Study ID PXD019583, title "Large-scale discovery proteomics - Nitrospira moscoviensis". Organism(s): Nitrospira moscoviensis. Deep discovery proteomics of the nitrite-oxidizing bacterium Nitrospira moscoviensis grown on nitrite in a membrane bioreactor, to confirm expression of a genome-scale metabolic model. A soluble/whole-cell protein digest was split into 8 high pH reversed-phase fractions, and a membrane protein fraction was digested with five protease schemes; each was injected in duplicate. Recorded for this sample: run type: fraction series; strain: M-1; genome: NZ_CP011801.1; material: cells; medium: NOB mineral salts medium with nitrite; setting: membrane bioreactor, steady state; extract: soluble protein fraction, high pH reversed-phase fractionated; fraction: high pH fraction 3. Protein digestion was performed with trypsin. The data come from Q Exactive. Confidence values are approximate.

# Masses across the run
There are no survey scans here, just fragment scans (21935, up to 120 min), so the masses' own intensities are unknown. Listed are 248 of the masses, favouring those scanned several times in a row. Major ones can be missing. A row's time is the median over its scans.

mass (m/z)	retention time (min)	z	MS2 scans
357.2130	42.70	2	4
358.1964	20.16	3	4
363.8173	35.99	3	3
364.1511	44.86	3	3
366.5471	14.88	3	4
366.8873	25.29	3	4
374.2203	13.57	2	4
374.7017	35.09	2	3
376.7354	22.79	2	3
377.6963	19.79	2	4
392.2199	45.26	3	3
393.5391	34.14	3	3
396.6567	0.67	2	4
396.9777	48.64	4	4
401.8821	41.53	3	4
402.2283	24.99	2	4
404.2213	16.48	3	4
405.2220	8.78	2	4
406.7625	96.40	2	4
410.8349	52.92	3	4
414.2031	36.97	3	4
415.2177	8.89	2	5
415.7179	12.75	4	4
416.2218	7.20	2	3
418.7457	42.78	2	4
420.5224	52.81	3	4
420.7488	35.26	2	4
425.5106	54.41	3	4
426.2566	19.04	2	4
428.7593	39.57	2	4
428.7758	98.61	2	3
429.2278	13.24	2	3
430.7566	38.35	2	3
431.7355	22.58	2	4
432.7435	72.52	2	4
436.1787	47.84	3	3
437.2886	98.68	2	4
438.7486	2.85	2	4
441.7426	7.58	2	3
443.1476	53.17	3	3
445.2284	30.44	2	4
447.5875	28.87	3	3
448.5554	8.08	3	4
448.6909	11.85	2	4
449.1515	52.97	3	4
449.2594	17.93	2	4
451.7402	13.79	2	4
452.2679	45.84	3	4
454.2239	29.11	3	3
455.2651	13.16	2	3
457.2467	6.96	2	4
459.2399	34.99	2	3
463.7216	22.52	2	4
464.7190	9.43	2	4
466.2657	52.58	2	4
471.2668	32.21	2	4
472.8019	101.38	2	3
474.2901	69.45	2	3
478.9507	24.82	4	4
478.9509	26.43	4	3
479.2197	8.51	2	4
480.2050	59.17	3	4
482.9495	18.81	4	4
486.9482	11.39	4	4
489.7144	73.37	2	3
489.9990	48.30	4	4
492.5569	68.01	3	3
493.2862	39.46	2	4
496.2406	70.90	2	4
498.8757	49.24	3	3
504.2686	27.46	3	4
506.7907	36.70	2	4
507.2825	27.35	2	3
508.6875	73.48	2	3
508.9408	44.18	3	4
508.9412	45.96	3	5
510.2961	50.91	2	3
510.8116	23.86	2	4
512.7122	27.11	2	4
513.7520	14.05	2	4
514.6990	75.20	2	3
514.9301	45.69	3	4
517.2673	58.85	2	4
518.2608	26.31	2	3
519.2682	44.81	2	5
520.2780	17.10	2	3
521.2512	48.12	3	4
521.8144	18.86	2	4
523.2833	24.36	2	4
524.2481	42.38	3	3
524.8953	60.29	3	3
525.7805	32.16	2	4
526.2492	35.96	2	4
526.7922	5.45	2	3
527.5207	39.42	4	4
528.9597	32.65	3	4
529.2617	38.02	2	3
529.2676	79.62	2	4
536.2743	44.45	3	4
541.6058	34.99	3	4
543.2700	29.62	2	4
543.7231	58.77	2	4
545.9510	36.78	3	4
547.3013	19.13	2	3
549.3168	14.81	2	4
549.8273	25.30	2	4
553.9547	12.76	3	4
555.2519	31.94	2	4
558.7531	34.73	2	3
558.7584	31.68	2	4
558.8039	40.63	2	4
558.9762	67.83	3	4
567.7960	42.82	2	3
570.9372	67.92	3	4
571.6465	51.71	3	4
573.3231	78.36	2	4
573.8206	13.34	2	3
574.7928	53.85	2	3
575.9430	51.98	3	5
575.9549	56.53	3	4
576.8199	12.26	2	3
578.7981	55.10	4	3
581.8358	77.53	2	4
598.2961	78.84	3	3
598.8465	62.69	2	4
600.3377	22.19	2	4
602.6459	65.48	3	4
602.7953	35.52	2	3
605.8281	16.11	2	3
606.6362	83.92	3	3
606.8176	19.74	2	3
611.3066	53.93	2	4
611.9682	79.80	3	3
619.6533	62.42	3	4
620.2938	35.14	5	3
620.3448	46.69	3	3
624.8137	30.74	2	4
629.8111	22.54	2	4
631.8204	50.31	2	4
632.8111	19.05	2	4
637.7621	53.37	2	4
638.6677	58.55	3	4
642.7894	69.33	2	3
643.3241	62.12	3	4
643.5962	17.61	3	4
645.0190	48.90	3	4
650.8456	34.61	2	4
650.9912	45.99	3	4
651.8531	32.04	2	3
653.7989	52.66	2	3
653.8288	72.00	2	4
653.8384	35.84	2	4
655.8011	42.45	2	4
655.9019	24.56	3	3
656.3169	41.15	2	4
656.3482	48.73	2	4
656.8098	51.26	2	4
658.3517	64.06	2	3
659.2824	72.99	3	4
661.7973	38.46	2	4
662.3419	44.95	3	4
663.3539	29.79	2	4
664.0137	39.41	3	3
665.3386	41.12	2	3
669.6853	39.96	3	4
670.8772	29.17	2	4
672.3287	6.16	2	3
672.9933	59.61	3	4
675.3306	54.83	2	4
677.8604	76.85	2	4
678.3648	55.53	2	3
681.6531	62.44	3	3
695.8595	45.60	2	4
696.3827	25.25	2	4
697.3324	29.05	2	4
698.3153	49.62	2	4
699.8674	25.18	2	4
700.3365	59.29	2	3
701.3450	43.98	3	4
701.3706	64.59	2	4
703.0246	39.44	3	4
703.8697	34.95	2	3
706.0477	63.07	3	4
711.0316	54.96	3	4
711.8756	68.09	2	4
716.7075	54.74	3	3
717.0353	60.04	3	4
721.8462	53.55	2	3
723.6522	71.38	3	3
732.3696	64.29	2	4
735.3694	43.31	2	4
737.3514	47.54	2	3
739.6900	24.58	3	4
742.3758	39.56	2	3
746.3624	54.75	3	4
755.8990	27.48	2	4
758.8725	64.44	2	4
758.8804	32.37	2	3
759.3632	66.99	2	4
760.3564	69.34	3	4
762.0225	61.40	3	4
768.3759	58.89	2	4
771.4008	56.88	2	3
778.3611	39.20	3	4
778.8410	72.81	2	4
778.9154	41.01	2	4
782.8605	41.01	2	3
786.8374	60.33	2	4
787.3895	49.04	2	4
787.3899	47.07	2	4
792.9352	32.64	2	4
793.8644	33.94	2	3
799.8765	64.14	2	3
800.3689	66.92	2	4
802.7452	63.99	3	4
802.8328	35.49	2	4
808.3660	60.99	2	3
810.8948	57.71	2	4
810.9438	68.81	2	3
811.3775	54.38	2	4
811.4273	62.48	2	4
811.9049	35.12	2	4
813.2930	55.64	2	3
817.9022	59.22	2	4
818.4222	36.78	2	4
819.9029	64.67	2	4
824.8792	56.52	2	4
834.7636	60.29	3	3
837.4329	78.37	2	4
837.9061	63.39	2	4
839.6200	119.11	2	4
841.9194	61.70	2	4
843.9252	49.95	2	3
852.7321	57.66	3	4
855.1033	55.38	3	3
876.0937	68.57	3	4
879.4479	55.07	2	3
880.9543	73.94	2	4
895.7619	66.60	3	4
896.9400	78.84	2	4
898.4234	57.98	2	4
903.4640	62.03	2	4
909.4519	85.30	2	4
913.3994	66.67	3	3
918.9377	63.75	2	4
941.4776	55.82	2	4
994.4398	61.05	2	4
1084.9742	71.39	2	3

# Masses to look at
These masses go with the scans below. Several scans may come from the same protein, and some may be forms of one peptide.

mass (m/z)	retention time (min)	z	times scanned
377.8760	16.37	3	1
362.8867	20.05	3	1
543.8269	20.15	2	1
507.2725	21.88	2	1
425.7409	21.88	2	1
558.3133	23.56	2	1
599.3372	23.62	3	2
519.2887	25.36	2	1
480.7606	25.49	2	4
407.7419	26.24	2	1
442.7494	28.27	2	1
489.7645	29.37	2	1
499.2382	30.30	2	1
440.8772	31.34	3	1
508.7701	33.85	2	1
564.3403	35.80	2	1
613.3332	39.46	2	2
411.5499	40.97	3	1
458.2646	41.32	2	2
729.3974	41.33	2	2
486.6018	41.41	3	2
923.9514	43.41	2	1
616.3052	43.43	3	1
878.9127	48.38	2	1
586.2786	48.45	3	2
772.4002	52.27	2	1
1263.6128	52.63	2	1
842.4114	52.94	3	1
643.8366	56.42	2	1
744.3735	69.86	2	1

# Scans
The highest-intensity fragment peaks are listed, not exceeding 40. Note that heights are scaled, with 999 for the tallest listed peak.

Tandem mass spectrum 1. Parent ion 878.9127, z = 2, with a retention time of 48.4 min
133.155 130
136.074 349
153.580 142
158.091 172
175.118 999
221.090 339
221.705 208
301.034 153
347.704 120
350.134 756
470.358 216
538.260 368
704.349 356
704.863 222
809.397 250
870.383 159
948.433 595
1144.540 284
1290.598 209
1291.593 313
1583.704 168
Plausible peptides: {"YGEVFGRPSPEAYER": 0.90}
Protein: Glucose-6-phosphate 1-dehydrogenase (zwf1, A0A0K2GB65)
Ion assignments:
- 175.118: y1 +R
- 538.260: y4 +AYE
- 948.433: y8
- 704.349: y12^2
- 221.090: b2 +YG
- 350.134: b3 +E
- 809.397: b7
- 1290.598: b12
- 158.091: y1-NH3
- 1144.540: y10-NH3
- 1291.593: y11-NH3
- 870.383: prec-NH3^2
- 136.074: imm. Y

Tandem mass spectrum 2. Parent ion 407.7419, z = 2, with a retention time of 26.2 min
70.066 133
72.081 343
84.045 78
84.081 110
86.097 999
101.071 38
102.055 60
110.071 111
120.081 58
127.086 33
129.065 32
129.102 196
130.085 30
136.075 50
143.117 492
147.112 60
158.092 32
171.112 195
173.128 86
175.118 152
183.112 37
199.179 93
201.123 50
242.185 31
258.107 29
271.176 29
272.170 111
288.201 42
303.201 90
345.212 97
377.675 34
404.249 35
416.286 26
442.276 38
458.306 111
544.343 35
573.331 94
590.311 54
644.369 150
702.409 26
Plausible peptides: {"AVADAVLR": 0.99}
Protein: Chaperone protein ClpB (clpB, A0A0K2GCG7)
Ion assignments:
- 175.118: y1 +R
- 288.201: y2 +L
- 458.306: y4 +AV
- 573.331: y5 +D
- 644.369: y6 +A
- 171.112: b2 +AV
- 158.092: y1-NH3
- 271.176: y2-NH3
- 143.117: a2
- 258.107: int. ADA
- 72.081: imm. V
- 86.097: imm. L/I

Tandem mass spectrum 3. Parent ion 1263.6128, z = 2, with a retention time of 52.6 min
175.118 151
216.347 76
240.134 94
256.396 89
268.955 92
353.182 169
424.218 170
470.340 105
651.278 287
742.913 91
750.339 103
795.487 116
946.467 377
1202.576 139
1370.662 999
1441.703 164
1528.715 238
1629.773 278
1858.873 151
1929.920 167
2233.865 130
Plausible peptides: {"TAAPSPAATQTSAPAGAQPVVSMEER at M+1": 0.90}
Protein: Sec-independent protein translocase protein TatA (tatA, A0A0K2G6Z2)
Ion assignments:
- 175.118: y1 +R
- 651.278: y5
- 750.339: y6 +V
- 946.467: y8 +PV
- 1202.576: y11 +GAQ
- 1370.662: y13 +PA
- 1441.703: y14 +A
- 1528.715: y15 +S
- 1629.773: y16 +T
- 1858.873: y18 +TQ
- 1929.920: y19 +A
- 240.134: int. AAP
- 353.182: int. APSP
- 424.218: int. PSPAA

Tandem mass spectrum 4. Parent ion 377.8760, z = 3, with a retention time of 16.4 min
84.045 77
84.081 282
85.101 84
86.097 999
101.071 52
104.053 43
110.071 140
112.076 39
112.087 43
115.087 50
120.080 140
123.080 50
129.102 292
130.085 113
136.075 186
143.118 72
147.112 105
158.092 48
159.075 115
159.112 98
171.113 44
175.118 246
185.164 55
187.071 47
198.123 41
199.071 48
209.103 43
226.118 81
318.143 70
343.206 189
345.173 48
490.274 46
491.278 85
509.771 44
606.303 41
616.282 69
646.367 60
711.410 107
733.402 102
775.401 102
Plausible peptides: {"IGSVEVRPM(ox)K": 0.99}
Protein: YCII-related domain-containing protein (NITMOv2_0457, A0A0K2G7F8)
Ion assignments:
- 147.112: y1 +K
- 646.367: y5
- 775.401: y6 +E
- 509.771: y9^2 +GSV
- 171.113: b2 +IG
- 129.102: y1-H2O
- 130.085: y1-NH3
- 711.410: y6-CH4SO
- 143.118: a2
- 84.045: imm. E-H2O
- 84.081: imm. K-NH3
- 86.097: imm. L/I
- 104.053: imm. M
- 112.087: imm. R-NH3

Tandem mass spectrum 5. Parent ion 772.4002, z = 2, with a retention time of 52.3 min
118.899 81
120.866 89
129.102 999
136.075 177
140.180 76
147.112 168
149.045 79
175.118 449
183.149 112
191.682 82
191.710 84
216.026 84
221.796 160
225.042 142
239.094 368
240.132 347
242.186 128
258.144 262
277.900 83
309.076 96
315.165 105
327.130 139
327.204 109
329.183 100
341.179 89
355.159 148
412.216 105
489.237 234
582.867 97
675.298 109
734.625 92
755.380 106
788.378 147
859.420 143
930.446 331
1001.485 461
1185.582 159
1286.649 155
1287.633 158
Plausible peptides: {"EKTAIAAALADAENR": 0.90}
Protein: OmpA-like domain-containing protein (NITMOv2_2507, A0A0K2GD97)
Ion assignments:
- 175.118: y1 +R
- 489.237: y4 +AEN
- 675.298: y6 +AD
- 788.378: y7 +L
- 859.420: y8 +A
- 930.446: y9 +A
- 1001.485: y10 +A
- 1286.649: y13 +TAI
- 258.144: b2 +EK
- 240.132: b2-H2O
- 341.179: b3-H2O
- 412.216: b4-H2O

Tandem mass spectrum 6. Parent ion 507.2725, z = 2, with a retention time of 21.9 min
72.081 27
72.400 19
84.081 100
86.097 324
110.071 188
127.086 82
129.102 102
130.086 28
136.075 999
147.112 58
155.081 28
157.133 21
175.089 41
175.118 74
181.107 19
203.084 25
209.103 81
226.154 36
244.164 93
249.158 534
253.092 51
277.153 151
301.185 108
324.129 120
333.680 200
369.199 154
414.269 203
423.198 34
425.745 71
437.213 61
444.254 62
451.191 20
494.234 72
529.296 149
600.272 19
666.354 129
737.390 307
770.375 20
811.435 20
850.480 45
Plausible peptides: {"YLAHDLGPK": 0.99}
Protein: Enoyl-[acyl-carrier-protein] reductase [NADH] (fabI, A0A0K2G6S1)
Ion assignments:
- 147.112: y1 +K
- 244.164: y2 +P
- 301.185: y3 +G
- 414.269: y4 +L
- 529.296: y5 +D
- 666.354: y6 +H
- 333.680: y6^2
- 737.390: y7 +A
- 369.199: y7^2
- 850.480: y8 +L
- 425.745: y8^2
- 277.153: b2 +YL
- 600.272: b5 +AHD
- 770.375: b7 +LG
- 129.102: y1-H2O
- 130.086: y1-NH3
- 226.154: y2-H2O
- 249.158: a2
- 127.086: int. GP-CO
- 155.081: int. GP
- 181.107: int. AH-CO
- 209.103: int. AH
- 253.092: int. HD
- 324.129: int. AHD
- 423.198: int. HDLG
- 437.213: int. LAHD
- 84.081: imm. K-NH3
- 86.097: imm. L/I
- 110.071: imm. H
- 136.075: imm. Y

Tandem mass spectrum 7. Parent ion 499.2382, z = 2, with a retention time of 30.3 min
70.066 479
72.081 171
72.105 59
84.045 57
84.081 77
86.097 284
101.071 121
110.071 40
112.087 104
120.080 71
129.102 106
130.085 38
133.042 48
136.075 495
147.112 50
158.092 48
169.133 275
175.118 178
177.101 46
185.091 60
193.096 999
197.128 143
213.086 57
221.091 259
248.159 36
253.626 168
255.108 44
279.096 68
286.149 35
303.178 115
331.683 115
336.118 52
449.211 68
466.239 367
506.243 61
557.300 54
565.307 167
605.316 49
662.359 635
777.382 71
Plausible peptides: {"GYDPVYGAR": 0.99}
Protein: Chaperone protein ClpB (clpB, A0A0K2GCG7)
Ion assignments:
- 175.118: y1 +R
- 303.178: y3 +GA
- 466.239: y4 +Y
- 565.307: y5 +V
- 662.359: y6 +P
- 331.683: y6^2
- 777.382: y7 +D
- 221.091: b2 +GY
- 336.118: b3 +D
- 158.092: y1-NH3
- 286.149: y3-NH3
- 449.211: y4-NH3
- 193.096: a2
- 169.133: int. PV-CO
- 185.091: int. DP-CO
- 197.128: int. PV
- 213.086: int. DP
- 279.096: int. YD
- 70.066: imm. P
- 72.081: imm. V
- 112.087: imm. R-NH3
- 136.075: imm. Y

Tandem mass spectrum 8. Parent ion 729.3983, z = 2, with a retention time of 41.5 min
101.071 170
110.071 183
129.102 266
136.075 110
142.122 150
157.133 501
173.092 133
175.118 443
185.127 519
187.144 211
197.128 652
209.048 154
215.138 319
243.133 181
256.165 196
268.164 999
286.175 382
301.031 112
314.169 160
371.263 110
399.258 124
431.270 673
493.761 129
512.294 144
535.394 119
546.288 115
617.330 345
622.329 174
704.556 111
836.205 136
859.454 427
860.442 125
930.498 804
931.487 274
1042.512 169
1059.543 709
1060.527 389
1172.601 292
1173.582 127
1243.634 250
Plausible peptides: {"LTALEAELADKQR": 0.99}
Protein: Chaperone protein ClpB (clpB, A0A0K2GCG7)
Ion assignments:
- 175.118: y1 +R
- 431.270: y3 +KQ
- 546.288: y4 +D
- 617.330: y5 +A
- 859.454: y7 +EL
- 930.498: y8 +A
- 1059.543: y9 +E
- 622.329: y11^2 +AL
- 215.138: b2 +LT
- 286.175: b3 +A
- 399.258: b4 +L
- 1042.512: y9-NH3
- 197.128: b2-H2O
- 268.164: b3-H2O
- 187.144: a2
- 371.263: a4
- 157.133: int. AL-CO
- 173.092: int. TA
- 185.127: int. AL
- 243.133: int. LE
- 314.169: int. ALE
- 101.071: imm. Q

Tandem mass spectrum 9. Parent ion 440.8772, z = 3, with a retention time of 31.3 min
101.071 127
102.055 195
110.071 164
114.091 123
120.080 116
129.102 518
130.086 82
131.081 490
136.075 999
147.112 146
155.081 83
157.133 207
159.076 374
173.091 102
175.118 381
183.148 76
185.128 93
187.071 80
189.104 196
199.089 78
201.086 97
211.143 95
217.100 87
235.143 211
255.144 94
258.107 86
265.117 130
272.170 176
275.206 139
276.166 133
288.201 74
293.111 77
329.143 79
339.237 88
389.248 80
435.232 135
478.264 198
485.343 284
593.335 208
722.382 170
Plausible peptides: {"LAGEYDGHPSFK": 0.90}
Protein: DsrE family protein (NITMOv2_4227, A0A0K2GI45)
Ion assignments:
- 147.112: y1 +K
- 478.264: y4 +PSF
- 185.128: b2 +LA
- 129.102: y1-H2O
- 130.086: y1-NH3
- 157.133: a2
- 258.107: int. AGE
- 102.055: imm. E
- 110.071: imm. H
- 120.080: imm. F
- 136.075: imm. Y

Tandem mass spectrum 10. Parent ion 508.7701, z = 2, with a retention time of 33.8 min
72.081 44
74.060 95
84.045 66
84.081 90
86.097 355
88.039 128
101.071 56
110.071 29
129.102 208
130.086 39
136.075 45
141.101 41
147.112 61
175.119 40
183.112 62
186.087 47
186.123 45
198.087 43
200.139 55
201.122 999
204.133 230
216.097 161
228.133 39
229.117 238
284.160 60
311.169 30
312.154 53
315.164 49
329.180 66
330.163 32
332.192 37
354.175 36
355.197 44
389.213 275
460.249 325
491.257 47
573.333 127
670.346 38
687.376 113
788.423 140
Plausible peptides: {"DLTNLAGQGK": 0.99}
Protein: Chaperone protein ClpB (clpB, A0A0K2GCG7)
Ion assignments:
- 147.112: y1 +K
- 204.133: y2 +G
- 332.192: y3 +Q
- 389.213: y4 +G
- 460.249: y5 +A
- 573.333: y6 +L
- 687.376: y7 +N
- 788.423: y8 +T
- 229.117: b2 +DL
- 330.163: b3 +T
- 129.102: y1-H2O
- 130.086: y1-NH3
- 186.123: y2-H2O
- 315.164: y3-NH3
- 670.346: y7-NH3
- 312.154: b3-H2O
- 88.039: a1
- 201.122: a2
- 186.087: int. GQ
- 198.087: int. TN-H2O
- 200.139: int. NL-CO
- 216.097: int. TN
- 228.133: int. NL
- 311.169: int. LTN-H2O
- 329.180: int. LTN
- 74.060: imm. T
- 84.045: imm. Q-NH3
- 84.081: imm. K-NH3
- 86.097: imm. L/I
- 101.071: imm. Q

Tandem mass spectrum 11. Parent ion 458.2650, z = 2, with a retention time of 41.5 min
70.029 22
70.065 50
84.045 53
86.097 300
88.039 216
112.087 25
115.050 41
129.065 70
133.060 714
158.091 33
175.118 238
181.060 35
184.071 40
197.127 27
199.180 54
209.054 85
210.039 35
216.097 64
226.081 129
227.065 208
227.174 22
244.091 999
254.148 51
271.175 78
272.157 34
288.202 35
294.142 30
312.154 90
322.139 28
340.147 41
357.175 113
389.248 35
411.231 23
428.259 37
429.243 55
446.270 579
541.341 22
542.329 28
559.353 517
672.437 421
Plausible peptides: {"DQLIGTLR": 0.99}
Protein: OmpA-like domain-containing protein (NITMOv2_2507, A0A0K2GD97)
Ion assignments:
- 175.118: y1 +R
- 288.202: y2 +L
- 389.248: y3 +T
- 446.270: y4 +G
- 559.353: y5 +I
- 672.437: y6 +L
- 244.091: b2 +DQ
- 357.175: b3 +L
- 158.091: y1-NH3
- 271.175: y2-NH3
- 428.259: y4-H2O
- 429.243: y4-NH3
- 541.341: y5-H2O
- 542.329: y5-NH3
- 226.081: b2-H2O
- 227.065: b2-NH3
- 340.147: b3-NH3
- 88.039: a1
- 216.097: a2
- 199.180: int. LI-CO
- 227.174: int. LI
- 254.148: int. IGT-H2O
- 272.157: int. IGT
- 84.045: imm. Q-NH3
- 86.097: imm. L/I
- 112.087: imm. R-NH3

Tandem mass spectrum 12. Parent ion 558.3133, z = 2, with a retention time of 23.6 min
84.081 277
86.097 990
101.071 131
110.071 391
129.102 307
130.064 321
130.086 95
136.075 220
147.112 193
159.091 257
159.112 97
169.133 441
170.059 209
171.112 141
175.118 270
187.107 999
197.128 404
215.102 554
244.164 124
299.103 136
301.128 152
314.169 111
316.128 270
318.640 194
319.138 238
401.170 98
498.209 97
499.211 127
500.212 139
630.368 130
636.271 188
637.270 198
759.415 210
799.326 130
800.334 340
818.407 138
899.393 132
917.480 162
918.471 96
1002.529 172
Compared with scan 4, this peptide measures about 15.99 Da lighter. Recurring here: scan 4's b2 and y1. Shifted by that mass: that scan's y5 to 630.368, y6 to 759.415.
Plausible peptides: {"IGSVEVRPMK": 0.99}
Protein: YCII-related domain-containing protein (NITMOv2_0457, A0A0K2G7F8)
Ion assignments:
- 147.112: y1 +K
- 630.368: y5
- 759.415: y6 +E
- 1002.529: y9 +GSV
- 171.112: b2 +IG
- 129.102: y1-H2O
- 130.086: y1-NH3
- 84.081: imm. K-NH3
- 86.097: imm. L/I

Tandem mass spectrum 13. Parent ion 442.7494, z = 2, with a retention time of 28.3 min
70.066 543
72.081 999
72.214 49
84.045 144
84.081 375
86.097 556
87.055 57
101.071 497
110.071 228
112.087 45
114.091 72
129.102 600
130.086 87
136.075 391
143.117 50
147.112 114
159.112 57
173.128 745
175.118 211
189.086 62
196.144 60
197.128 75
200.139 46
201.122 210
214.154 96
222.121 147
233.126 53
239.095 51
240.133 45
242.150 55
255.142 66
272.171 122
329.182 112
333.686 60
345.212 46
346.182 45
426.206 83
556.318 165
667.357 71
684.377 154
Plausible peptides: {"SLQLPGNR": 0.99}
Protein: Glucose-6-phosphate 1-dehydrogenase (zwf1, A0A0K2GB65)
Ion assignments:
- 175.118: y1 +R
- 346.182: y3 +GN
- 222.121: y4^2 +P
- 556.318: y5 +L
- 684.377: y6 +Q
- 201.122: b2 +SL
- 329.182: b3 +Q
- 426.206: y4-NH3
- 667.357: y6-NH3
- 173.128: a2
- 70.066: imm. P
- 84.045: imm. Q-NH3
- 86.097: imm. L/I
- 87.055: imm. N
- 101.071: imm. Q
- 112.087: imm. R-NH3

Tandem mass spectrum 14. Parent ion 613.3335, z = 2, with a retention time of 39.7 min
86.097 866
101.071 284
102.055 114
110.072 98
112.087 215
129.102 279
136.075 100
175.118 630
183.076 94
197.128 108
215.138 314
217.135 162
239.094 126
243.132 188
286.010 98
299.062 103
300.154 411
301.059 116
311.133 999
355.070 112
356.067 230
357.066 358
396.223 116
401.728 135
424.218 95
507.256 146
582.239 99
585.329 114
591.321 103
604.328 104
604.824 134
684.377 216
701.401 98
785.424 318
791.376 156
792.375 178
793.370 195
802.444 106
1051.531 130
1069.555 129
Plausible peptides: {"(pyro)-QAQITAGELRR": 0.99}
Protein: OmpA-like domain-containing protein (NITMOv2_2507, A0A0K2GD97)
Ion assignments:
- 175.118: y1 +R
- 701.401: y6
- 802.444: y7 +T
- 401.728: y7^2
- 183.076: b2 +(pyro)-QA
- 311.133: b3 +Q
- 424.218: b4 +I
- 684.377: y6-NH3
- 785.424: y7-NH3
- 507.256: b5-H2O
- 396.223: a4
- 604.328: prec-H2O^2
- 604.824: prec-NH3^2
- 197.128: int. IT-H2O
- 215.138: int. IT
- 243.132: int. EL
- 300.154: int. GEL
- 86.097: imm. L/I
- 101.071: imm. Q
- 102.055: imm. E
- 112.087: imm. R-NH3

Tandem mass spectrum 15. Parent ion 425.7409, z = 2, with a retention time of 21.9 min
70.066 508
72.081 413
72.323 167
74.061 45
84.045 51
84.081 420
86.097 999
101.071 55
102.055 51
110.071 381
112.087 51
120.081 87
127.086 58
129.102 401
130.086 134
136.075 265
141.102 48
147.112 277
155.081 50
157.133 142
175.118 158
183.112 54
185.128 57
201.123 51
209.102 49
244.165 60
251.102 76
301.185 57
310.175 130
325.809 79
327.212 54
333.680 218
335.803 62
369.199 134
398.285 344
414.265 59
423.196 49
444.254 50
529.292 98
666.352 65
Against scan 6, this peptide measures about 163.06 Da lighter. Shared peaks include scan 6's y1, y2, y3, y4, y5, y6, y6^2 and y7^2.
Plausible peptides: {"LAHDLGPK": 0.99}
Protein: Enoyl-[acyl-carrier-protein] reductase [NADH] (fabI, A0A0K2G6S1)
Ion assignments:
- 147.112: y1 +K
- 244.165: y2 +P
- 301.185: y3 +G
- 414.265: y4 +L
- 529.292: y5 +D
- 666.352: y6 +H
- 333.680: y6^2
- 369.199: y7^2 +A
- 185.128: b2 +LA
- 129.102: y1-H2O
- 130.086: y1-NH3
- 157.133: a2
- 127.086: int. GP-CO
- 155.081: int. GP
- 209.102: int. AH
- 423.196: int. HDLG
- 70.066: imm. P
- 84.081: imm. K-NH3
- 86.097: imm. L/I
- 110.071: imm. H

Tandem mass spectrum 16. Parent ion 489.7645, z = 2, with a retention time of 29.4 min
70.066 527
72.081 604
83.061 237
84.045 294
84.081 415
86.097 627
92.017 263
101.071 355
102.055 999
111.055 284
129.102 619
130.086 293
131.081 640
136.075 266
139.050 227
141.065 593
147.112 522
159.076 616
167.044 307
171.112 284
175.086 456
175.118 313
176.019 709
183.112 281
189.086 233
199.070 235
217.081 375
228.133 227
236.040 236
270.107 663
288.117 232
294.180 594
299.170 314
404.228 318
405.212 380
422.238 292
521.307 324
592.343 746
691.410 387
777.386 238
Plausible peptides: {"ASEVAVQFK": 0.99}
Protein: Glucose-6-phosphate 1-dehydrogenase (zwf1, A0A0K2GB65)
Ion assignments:
- 147.112: y1 +K
- 294.180: y2 +F
- 422.238: y3 +Q
- 521.307: y4 +V
- 592.343: y5 +A
- 691.410: y6 +V
- 159.076: b2 +AS
- 288.117: b3 +E
- 129.102: y1-H2O
- 130.086: y1-NH3
- 404.228: y3-H2O
- 405.212: y3-NH3
- 141.065: b2-H2O
- 270.107: b3-H2O
- 131.081: a2
- 171.112: int. VA
- 189.086: int. SE-CO
- 199.070: int. SE-H2O
- 217.081: int. SE
- 228.133: int. VQ
- 299.170: int. AVQ
- 72.081: imm. V
- 84.045: imm. E-H2O
- 84.081: imm. K-NH3
- 101.071: imm. Q
- 102.055: imm. E

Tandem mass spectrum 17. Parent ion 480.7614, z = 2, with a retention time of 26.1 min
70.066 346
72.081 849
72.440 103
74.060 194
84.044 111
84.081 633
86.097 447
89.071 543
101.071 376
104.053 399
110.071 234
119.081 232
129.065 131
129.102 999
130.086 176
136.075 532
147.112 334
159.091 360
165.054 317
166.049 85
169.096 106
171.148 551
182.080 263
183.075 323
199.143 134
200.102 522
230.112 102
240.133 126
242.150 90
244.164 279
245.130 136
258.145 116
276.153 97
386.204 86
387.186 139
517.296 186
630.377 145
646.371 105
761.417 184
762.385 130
Plausible peptides: {"AQMLLQEK": 0.90}
Protein: Putative Heavy metal efflux system, membrane fusion protein (NITMOv2_2615, A0A0K2GDK0)
Ion assignments:
- 147.112: y1 +K
- 276.153: y2 +E
- 517.296: y4 +LQ
- 630.377: y5 +L
- 761.417: y6 +M
- 200.102: b2 +AQ
- 129.102: y1-H2O
- 130.086: y1-NH3
- 258.145: y2-H2O
- 386.204: y3-H2O
- 387.186: y3-NH3
- 183.075: b2-NH3
- 84.044: imm. E-H2O
- 84.081: imm. K-NH3
- 86.097: imm. L/I
- 101.071: imm. Q
- 104.053: imm. M

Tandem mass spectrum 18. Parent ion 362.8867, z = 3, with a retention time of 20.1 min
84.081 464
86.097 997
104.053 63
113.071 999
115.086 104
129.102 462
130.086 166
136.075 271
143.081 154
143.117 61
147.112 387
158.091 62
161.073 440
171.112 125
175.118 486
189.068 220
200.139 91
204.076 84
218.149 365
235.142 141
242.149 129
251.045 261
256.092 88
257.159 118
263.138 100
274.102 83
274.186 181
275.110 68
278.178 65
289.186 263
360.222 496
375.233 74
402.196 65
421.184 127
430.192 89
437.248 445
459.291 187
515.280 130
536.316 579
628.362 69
Plausible peptides: {"IKDSALVAAAK": 0.99}
Protein: Chaperone protein ClpB (clpB, A0A0K2GCG7)
Ion assignments:
- 147.112: y1 +K
- 218.149: y2 +A
- 289.186: y3 +A
- 360.222: y4 +A
- 459.291: y5 +V
- 515.280: b5
- 628.362: b6 +L
- 129.102: y1-H2O
- 130.086: y1-NH3
- 200.139: y2-H2O
- 278.178: y6-NH3^2
- 242.149: int. VAA
- 256.092: int. DSA-H2O
- 274.102: int. DSA
- 402.196: int. KDSA
- 84.081: imm. K-NH3
- 86.097: imm. L/I

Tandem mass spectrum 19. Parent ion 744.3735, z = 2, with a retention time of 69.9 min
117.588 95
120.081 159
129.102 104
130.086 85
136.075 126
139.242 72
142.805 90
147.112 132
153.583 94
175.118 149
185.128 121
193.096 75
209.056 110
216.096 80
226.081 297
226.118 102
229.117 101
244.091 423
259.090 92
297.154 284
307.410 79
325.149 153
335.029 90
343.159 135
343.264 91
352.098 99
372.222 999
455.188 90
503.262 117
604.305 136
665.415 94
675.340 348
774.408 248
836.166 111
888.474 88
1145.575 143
Plausible peptides: {"ENVEELVATMPGAK": 0.99}
Protein: Enoyl-[acyl-carrier-protein] reductase [NADH] (fabI, A0A0K2G6S1)
Ion assignments:
- 147.112: y1 +K
- 372.222: y4 +PGA
- 503.262: y5 +M
- 604.305: y6 +T
- 675.340: y7 +A
- 774.408: y8 +V
- 1145.575: y11 +EEL
- 244.091: b2 +EN
- 343.159: b3 +V
- 129.102: y1-H2O
- 130.086: y1-NH3
- 226.081: b2-H2O
- 325.149: b3-H2O
- 216.096: a2
- 226.118: int. PGA
- 229.117: int. VE
- 259.090: int. EE

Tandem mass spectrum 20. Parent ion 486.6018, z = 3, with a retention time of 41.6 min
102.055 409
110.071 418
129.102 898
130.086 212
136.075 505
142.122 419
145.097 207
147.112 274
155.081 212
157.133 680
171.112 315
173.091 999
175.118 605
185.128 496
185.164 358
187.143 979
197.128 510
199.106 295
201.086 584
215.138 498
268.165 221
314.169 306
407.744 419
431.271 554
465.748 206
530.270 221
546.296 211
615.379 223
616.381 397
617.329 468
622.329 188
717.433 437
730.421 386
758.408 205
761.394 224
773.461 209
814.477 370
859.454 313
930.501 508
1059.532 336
The same neutral mass as scan 8, in a different charge state and at about the same time. The peaks in common include that scan's y1, y3, y4, y5, y7, y8, y9 and y11^2.
Plausible peptides: {"LTALEAELADKQR": 0.99}
Protein: Chaperone protein ClpB (clpB, A0A0K2GCG7)
Ion assignments:
- 175.118: y1 +R
- 431.271: y3 +KQ
- 546.296: y4 +D
- 617.329: y5 +A
- 730.421: y6 +L
- 859.454: y7 +E
- 930.501: y8 +A
- 465.748: y8^2
- 1059.532: y9 +E
- 530.270: y9^2
- 622.329: y11^2 +AL
- 215.138: b2 +LT
- 197.128: b2-H2O
- 268.165: b3-H2O
- 187.143: a2
- 314.169: int. ALE
- 102.055: imm. E

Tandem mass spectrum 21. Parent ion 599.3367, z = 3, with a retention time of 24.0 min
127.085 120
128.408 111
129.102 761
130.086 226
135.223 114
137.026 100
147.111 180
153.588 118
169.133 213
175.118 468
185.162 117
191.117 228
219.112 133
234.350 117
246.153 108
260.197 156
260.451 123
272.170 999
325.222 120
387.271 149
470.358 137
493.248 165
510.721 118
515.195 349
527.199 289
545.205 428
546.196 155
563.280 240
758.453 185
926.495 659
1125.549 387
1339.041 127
Plausible peptides: unassigned

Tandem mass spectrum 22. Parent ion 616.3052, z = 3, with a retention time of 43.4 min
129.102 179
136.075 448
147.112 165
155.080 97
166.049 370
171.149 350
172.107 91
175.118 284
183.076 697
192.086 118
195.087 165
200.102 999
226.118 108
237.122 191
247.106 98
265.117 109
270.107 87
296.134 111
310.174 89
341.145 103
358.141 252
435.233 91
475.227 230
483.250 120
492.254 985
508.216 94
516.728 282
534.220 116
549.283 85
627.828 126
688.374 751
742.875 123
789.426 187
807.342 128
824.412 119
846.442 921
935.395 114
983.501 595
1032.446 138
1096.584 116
Plausible peptides: {"AQYTEGTIHGTPVPGYR": 0.99}
Protein: Glucose-6-phosphate 1-dehydrogenase (zwf1, A0A0K2GB65)
Ion assignments:
- 175.118: y1 +R
- 492.254: y4 +PGY
- 688.374: y6 +PV
- 789.426: y7 +T
- 846.442: y8 +G
- 983.501: y9 +H
- 1096.584: y10 +I
- 627.828: y12^2 +GT
- 742.875: y14^2 +TE
- 824.412: y15^2 +Y
- 200.102: b2 +AQ
- 475.227: y4-NH3
- 483.250: y9-H2O^2
- 183.076: b2-NH3
- 172.107: a2
- 155.080: int. PG
- 195.087: int. HG
- 237.122: int. YT-CO
- 247.106: int. YT-H2O
- 265.117: int. YT
- 296.134: int. HGT
- 136.075: imm. Y

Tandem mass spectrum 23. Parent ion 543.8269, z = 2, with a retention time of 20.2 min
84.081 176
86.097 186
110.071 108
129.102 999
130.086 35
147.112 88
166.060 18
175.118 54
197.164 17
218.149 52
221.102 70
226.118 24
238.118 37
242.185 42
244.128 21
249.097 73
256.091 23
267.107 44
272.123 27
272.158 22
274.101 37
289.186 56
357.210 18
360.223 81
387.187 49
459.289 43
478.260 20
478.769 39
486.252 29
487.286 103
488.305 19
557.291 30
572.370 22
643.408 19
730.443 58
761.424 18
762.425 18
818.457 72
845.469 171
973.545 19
Same neutral mass as scan 18, at another charge and at about the same time. Shared peaks include scan 18's y1, y2, y3, y4 and y5.
Plausible peptides: {"IKDSALVAAAK": 0.99}
Protein: Chaperone protein ClpB (clpB, A0A0K2GCG7)
Ion assignments:
- 147.112: y1 +K
- 218.149: y2 +A
- 289.186: y3 +A
- 360.223: y4 +A
- 459.289: y5 +V
- 572.370: y6 +L
- 643.408: y7 +A
- 730.443: y8 +S
- 845.469: y9 +D
- 487.286: y10^2 +K
- 242.185: b2 +IK
- 357.210: b3 +D
- 129.102: y1-H2O
- 130.086: y1-NH3
- 272.158: y3-NH3
- 478.769: y10-NH3^2
- 256.091: int. DSA-H2O
- 274.101: int. DSA
- 387.187: int. DSAL
- 84.081: imm. K-NH3
- 86.097: imm. L/I

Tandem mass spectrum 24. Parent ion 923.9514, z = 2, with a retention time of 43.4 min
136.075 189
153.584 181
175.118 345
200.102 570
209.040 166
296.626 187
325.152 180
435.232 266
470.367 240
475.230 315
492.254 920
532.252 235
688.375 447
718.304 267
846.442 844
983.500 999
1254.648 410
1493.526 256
Same neutral mass as scan 22, in a different charge state and at about the same time. Shared peaks include scan 22's b2, y1, y4, y6, y8 and y9.
Plausible peptides: {"AQYTEGTIHGTPVPGYR": 0.90}
Protein: Glucose-6-phosphate 1-dehydrogenase (zwf1, A0A0K2GB65)
Ion assignments:
- 175.118: y1 +R
- 492.254: y4 +PGY
- 688.375: y6 +PV
- 846.442: y8 +GT
- 983.500: y9 +H
- 1254.648: y12 +GTI
- 200.102: b2 +AQ
- 475.230: y4-NH3
- 136.075: imm. Y

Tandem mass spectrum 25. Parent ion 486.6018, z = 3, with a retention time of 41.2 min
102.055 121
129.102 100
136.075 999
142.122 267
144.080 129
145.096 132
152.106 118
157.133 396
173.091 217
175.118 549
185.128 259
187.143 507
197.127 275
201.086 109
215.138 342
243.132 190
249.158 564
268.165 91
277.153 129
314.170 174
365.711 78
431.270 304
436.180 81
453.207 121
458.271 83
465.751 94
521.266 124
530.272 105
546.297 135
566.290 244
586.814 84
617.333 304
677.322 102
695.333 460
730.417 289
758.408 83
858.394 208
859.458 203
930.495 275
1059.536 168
Same precursor as scan 20 and at about the same time. Shared peaks include scan 20's y4, y5, y6, y7, y8, y8^2, y9 and y9^2.
Plausible peptides: {"LTALEAELADKQR": 0.99}
Protein: Chaperone protein ClpB (clpB, A0A0K2GCG7)
Ion assignments:
- 175.118: y1 +R
- 431.270: y3 +KQ
- 546.297: y4 +D
- 617.333: y5 +A
- 730.417: y6 +L
- 365.711: y6^2
- 859.458: y7 +E
- 930.495: y8 +A
- 465.751: y8^2
- 1059.536: y9 +E
- 530.272: y9^2
- 586.814: y10^2 +L
- 215.138: b2 +LT
- 521.266: y9-H2O^2
- 197.127: b2-H2O
- 268.165: b3-H2O
- 187.143: a2
- 145.096: int. TA-CO
- 157.133: int. AL-CO
- 173.091: int. TA
- 185.128: int. AL
- 201.086: int. EA
- 243.132: int. LE
- 314.170: int. ALE
- 102.055: imm. E
Likely interfering peptide: LYEIYDR, charge 2, m/z 486.24; its peaks: b2 277.153, y3 453.207, y4 566.290, y5 695.333, y6 858.394

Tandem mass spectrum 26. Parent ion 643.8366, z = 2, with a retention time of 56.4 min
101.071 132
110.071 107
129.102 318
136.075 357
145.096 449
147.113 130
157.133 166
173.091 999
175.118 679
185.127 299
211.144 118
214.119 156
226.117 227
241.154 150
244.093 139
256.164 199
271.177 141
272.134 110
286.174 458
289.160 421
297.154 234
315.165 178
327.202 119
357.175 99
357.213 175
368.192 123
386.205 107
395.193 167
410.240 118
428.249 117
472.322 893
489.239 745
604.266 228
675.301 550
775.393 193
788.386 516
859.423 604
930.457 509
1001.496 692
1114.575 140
Relative to scan 5, the neutral mass is about 257.13 Da lighter. The peaks in common include that scan's y1, y4, y6, y7, y8, y9 and y10.
Plausible peptides: {"TAIAAALADAENR": 0.99}
Protein: OmpA-like domain-containing protein (NITMOv2_2507, A0A0K2GD97)
Ion assignments:
- 175.118: y1 +R
- 289.160: y2 +N
- 489.239: y4 +AE
- 604.266: y5 +D
- 675.301: y6 +A
- 788.386: y7 +L
- 859.423: y8 +A
- 930.457: y9 +A
- 1001.496: y10 +A
- 1114.575: y11 +I
- 173.091: b2 +TA
- 286.174: b3 +I
- 357.213: b4 +A
- 428.249: b5 +A
- 272.134: y2-NH3
- 410.240: b5-H2O
- 145.096: a2
- 157.133: int. AI-CO
- 185.127: int. AI
- 214.119: int. AAA
- 244.093: int. EN
- 256.164: int. AIA
- 327.202: int. AIAA

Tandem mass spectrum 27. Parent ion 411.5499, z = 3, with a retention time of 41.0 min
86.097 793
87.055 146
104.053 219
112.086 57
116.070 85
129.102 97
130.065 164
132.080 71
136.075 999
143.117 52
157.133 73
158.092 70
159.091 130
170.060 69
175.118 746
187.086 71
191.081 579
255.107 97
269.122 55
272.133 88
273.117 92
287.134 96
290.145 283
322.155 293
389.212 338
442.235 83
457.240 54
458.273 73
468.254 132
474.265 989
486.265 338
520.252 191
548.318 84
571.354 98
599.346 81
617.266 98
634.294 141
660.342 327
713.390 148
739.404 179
Plausible peptides: {"DRLTINMVDR": 0.99}
Protein: OmpA-like domain-containing protein (NITMOv2_2507, A0A0K2GD97)
Ion assignments:
- 175.118: y1 +R
- 290.145: y2 +D
- 389.212: y3 +V
- 520.252: y4 +M
- 634.294: y5 +N
- 272.133: b2 +DR
- 486.265: b4 +LT
- 599.346: b5 +I
- 713.390: b6 +N
- 158.092: y1-NH3
- 273.117: y2-NH3
- 617.266: y5-NH3
- 255.107: b2-NH3
- 468.254: b4-H2O
- 571.354: a5
- 86.097: imm. L/I
- 87.055: imm. N
- 104.053: imm. M
- 112.086: imm. R-NH3

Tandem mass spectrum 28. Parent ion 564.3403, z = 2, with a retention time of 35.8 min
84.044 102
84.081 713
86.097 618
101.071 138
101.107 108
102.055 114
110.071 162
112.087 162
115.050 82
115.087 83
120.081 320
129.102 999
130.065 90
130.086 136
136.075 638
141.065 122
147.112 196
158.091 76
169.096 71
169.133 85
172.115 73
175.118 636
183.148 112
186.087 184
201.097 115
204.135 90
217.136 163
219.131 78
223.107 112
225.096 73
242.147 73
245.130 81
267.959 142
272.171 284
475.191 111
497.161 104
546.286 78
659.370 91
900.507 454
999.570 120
Plausible peptides: {"KVLQLEIER": 0.99}
Protein: Chaperone protein ClpB (clpB, A0A0K2GCG7)
Ion assignments:
- 175.118: y1 +R
- 546.286: y4 +EIE
- 659.370: y5 +L
- 900.507: y7 +LQ
- 999.570: y8 +V
- 158.091: y1-NH3
- 101.107: a1
- 84.044: imm. E-H2O
- 84.081: imm. K-NH3
- 86.097: imm. L/I
- 101.071: imm. Q
- 102.055: imm. E
- 112.087: imm. R-NH3

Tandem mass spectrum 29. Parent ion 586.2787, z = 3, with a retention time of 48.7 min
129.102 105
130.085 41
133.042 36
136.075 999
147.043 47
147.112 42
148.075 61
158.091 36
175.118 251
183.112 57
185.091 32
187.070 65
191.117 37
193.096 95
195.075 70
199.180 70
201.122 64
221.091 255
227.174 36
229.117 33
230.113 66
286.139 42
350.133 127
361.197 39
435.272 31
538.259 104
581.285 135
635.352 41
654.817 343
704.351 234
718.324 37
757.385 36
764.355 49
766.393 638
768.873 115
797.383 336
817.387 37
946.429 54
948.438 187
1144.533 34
Same neutral mass as scan 1, at another charge and at about the same time. Shared peaks include that scan's b2, b3, y1, y4, y8 and y12^2.
Plausible peptides: {"YGEVFGRPSPEAYER": 0.99}
Protein: Glucose-6-phosphate 1-dehydrogenase (zwf1, A0A0K2GB65)
Ion assignments:
- 175.118: y1 +R
- 538.259: y4 +AYE
- 764.355: y6 +PE
- 948.438: y8 +PS
- 581.285: y10^2 +GR
- 654.817: y11^2 +F
- 704.351: y12^2 +V
- 768.873: y13^2 +E
- 797.383: y14^2 +G
- 221.091: b2 +YG
- 350.133: b3 +E
- 158.091: y1-NH3
- 1144.533: y10-NH3
- 193.096: a2
- 185.091: int. PS
- 187.070: int. GE
- 201.122: int. EV-CO
- 229.117: int. EV
- 286.139: int. GEV
- 361.197: int. FGR
- 136.075: imm. Y

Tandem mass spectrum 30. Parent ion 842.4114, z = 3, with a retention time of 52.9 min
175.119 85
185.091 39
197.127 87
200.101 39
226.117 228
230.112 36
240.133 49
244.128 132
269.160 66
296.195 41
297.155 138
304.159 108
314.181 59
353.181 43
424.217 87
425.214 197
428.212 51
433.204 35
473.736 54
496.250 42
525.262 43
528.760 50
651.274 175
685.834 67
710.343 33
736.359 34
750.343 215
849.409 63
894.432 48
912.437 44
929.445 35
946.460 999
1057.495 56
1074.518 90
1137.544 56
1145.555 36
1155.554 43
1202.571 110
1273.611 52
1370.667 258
Plausible peptides: {"TAAPSPAATQTSAPAGAQPVVSMEER": 0.99}
Protein: Sec-independent protein translocase protein TatA (tatA, A0A0K2G6Z2)
Ion assignments:
- 175.119: y1 +R
- 304.159: y2 +E
- 433.204: y3 +E
- 651.274: y5 +SM
- 750.343: y6 +V
- 849.409: y7 +V
- 425.214: y7^2
- 946.460: y8 +P
- 473.736: y8^2
- 1074.518: y9 +Q
- 1145.555: y10 +A
- 1202.571: y11 +G
- 1273.611: y12 +A
- 1370.667: y13 +P
- 685.834: y13^2
- 244.128: b3 +TAA
- 428.212: b5 +PS
- 525.262: b6 +P
- 1155.554: b13
- 929.445: y8-NH3
- 1057.495: y9-NH3
- 528.760: y9-H2O^2
- 226.117: b3-H2O
- 1137.544: b13-H2O
- 185.091: int. PS
- 197.127: int. PV
- 200.101: int. AQ
- 230.112: int. TQ
- 240.133: int. AAP
- 296.195: int. PVV
- 297.155: int. AQP
- 353.181: int. APSP
- 424.217: int. PSPAA

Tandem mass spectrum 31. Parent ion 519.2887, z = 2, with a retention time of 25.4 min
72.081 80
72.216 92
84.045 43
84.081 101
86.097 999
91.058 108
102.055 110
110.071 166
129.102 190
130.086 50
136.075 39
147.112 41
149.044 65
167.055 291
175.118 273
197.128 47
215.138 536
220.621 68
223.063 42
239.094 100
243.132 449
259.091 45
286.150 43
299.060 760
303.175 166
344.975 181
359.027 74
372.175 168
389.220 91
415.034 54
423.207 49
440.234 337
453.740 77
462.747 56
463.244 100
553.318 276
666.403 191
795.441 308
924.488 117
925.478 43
Plausible peptides: {"LEELLHQR": 0.99}
Protein: Chaperone protein ClpB (clpB, A0A0K2GCG7)
Ion assignments:
- 175.118: y1 +R
- 303.175: y2 +Q
- 440.234: y3 +H
- 553.318: y4 +L
- 666.403: y5 +L
- 795.441: y6 +E
- 924.488: y7 +E
- 462.747: y7^2
- 243.132: b2 +LE
- 372.175: b3 +E
- 286.150: y2-NH3
- 423.207: y3-NH3
- 389.220: y6-H2O^2
- 453.740: y7-H2O^2
- 215.138: a2
- 259.091: int. EE
- 84.045: imm. E-H2O
- 86.097: imm. L/I
- 102.055: imm. E
- 110.071: imm. H

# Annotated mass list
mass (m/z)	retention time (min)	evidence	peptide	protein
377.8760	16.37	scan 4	IGSVEVRPM(ox)K	YCII-related domain-containing protein (A0A0K2G7F8)
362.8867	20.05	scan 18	IKDSALVAAAK	clpB
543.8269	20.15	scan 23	IKDSALVAAAK	clpB
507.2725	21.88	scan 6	YLAHDLGPK	fabI
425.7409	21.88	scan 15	LAHDLGPK	fabI
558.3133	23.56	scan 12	IGSVEVRPMK	YCII-related domain-containing protein (A0A0K2G7F8)
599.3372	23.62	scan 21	not assigned	-
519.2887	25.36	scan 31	LEELLHQR	clpB
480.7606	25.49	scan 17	AQMLLQEK	Putative Heavy metal efflux system, membrane fusion protein (A0A0K2GDK0)
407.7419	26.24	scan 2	AVADAVLR	clpB
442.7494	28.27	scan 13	SLQLPGNR	zwf1
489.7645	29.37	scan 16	ASEVAVQFK	zwf1
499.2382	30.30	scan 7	GYDPVYGAR	clpB
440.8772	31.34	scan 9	LAGEYDGHPSFK	DsrE family protein (A0A0K2GI45)
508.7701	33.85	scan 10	DLTNLAGQGK	clpB
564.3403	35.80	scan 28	KVLQLEIER	clpB
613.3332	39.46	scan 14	(pyro)-QAQITAGELRR	OmpA-like domain-containing protein (A0A0K2GD97)
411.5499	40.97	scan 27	DRLTINMVDR	OmpA-like domain-containing protein (A0A0K2GD97)
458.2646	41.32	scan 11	DQLIGTLR	OmpA-like domain-containing protein (A0A0K2GD97)
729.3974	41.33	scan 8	LTALEAELADKQR	clpB
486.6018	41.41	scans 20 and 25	LTALEAELADKQR	clpB
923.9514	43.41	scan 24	AQYTEGTIHGTPVPGYR	zwf1
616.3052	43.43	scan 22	AQYTEGTIHGTPVPGYR	zwf1
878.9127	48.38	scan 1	YGEVFGRPSPEAYER	zwf1
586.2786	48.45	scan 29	YGEVFGRPSPEAYER	zwf1
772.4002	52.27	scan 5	EKTAIAAALADAENR	OmpA-like domain-containing protein (A0A0K2GD97)
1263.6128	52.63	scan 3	TAAPSPAATQTSAPAGAQPVVSMEER at M+1	tatA
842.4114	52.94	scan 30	TAAPSPAATQTSAPAGAQPVVSMEER	tatA
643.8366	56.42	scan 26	TAIAAALADAENR	OmpA-like domain-containing protein (A0A0K2GD97)
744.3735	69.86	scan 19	ENVEELVATMPGAK	fabI

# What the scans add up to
- Scans 1, 13, 16, 22, 24 and 29: 4 peptides of Glucose-6-phosphate 1-dehydrogenase (zwf1, A0A0K2GB65). These scans cover residues 125-132, 311-327, 370-378 and 432-446 of its 514 residues.
- Scans 2, 7, 8, 10, 18, 20, 23, 25, 28 and 31: 7 peptides of Chaperone protein ClpB (clpB, A0A0K2GCG7). These scans cover residues 166-175, 364-374, 417-425, 440-452, 565-572, 582-589 and 811-819 of its 865 residues.
- Scans 5, 11, 14, 26 and 27: 5 peptides of OmpA-like domain-containing protein (NITMOv2_2507, A0A0K2GD97). These scans cover residues 112-122, 165-179, 243-250 and 380-389 of its 513 residues.
- Scans 6, 15 and 19: 3 peptides of Enoyl-[acyl-carrier-protein] reductase [NADH] (fabI, A0A0K2G6S1). These scans cover residues 45-58 and 170-178 of its 259 residues.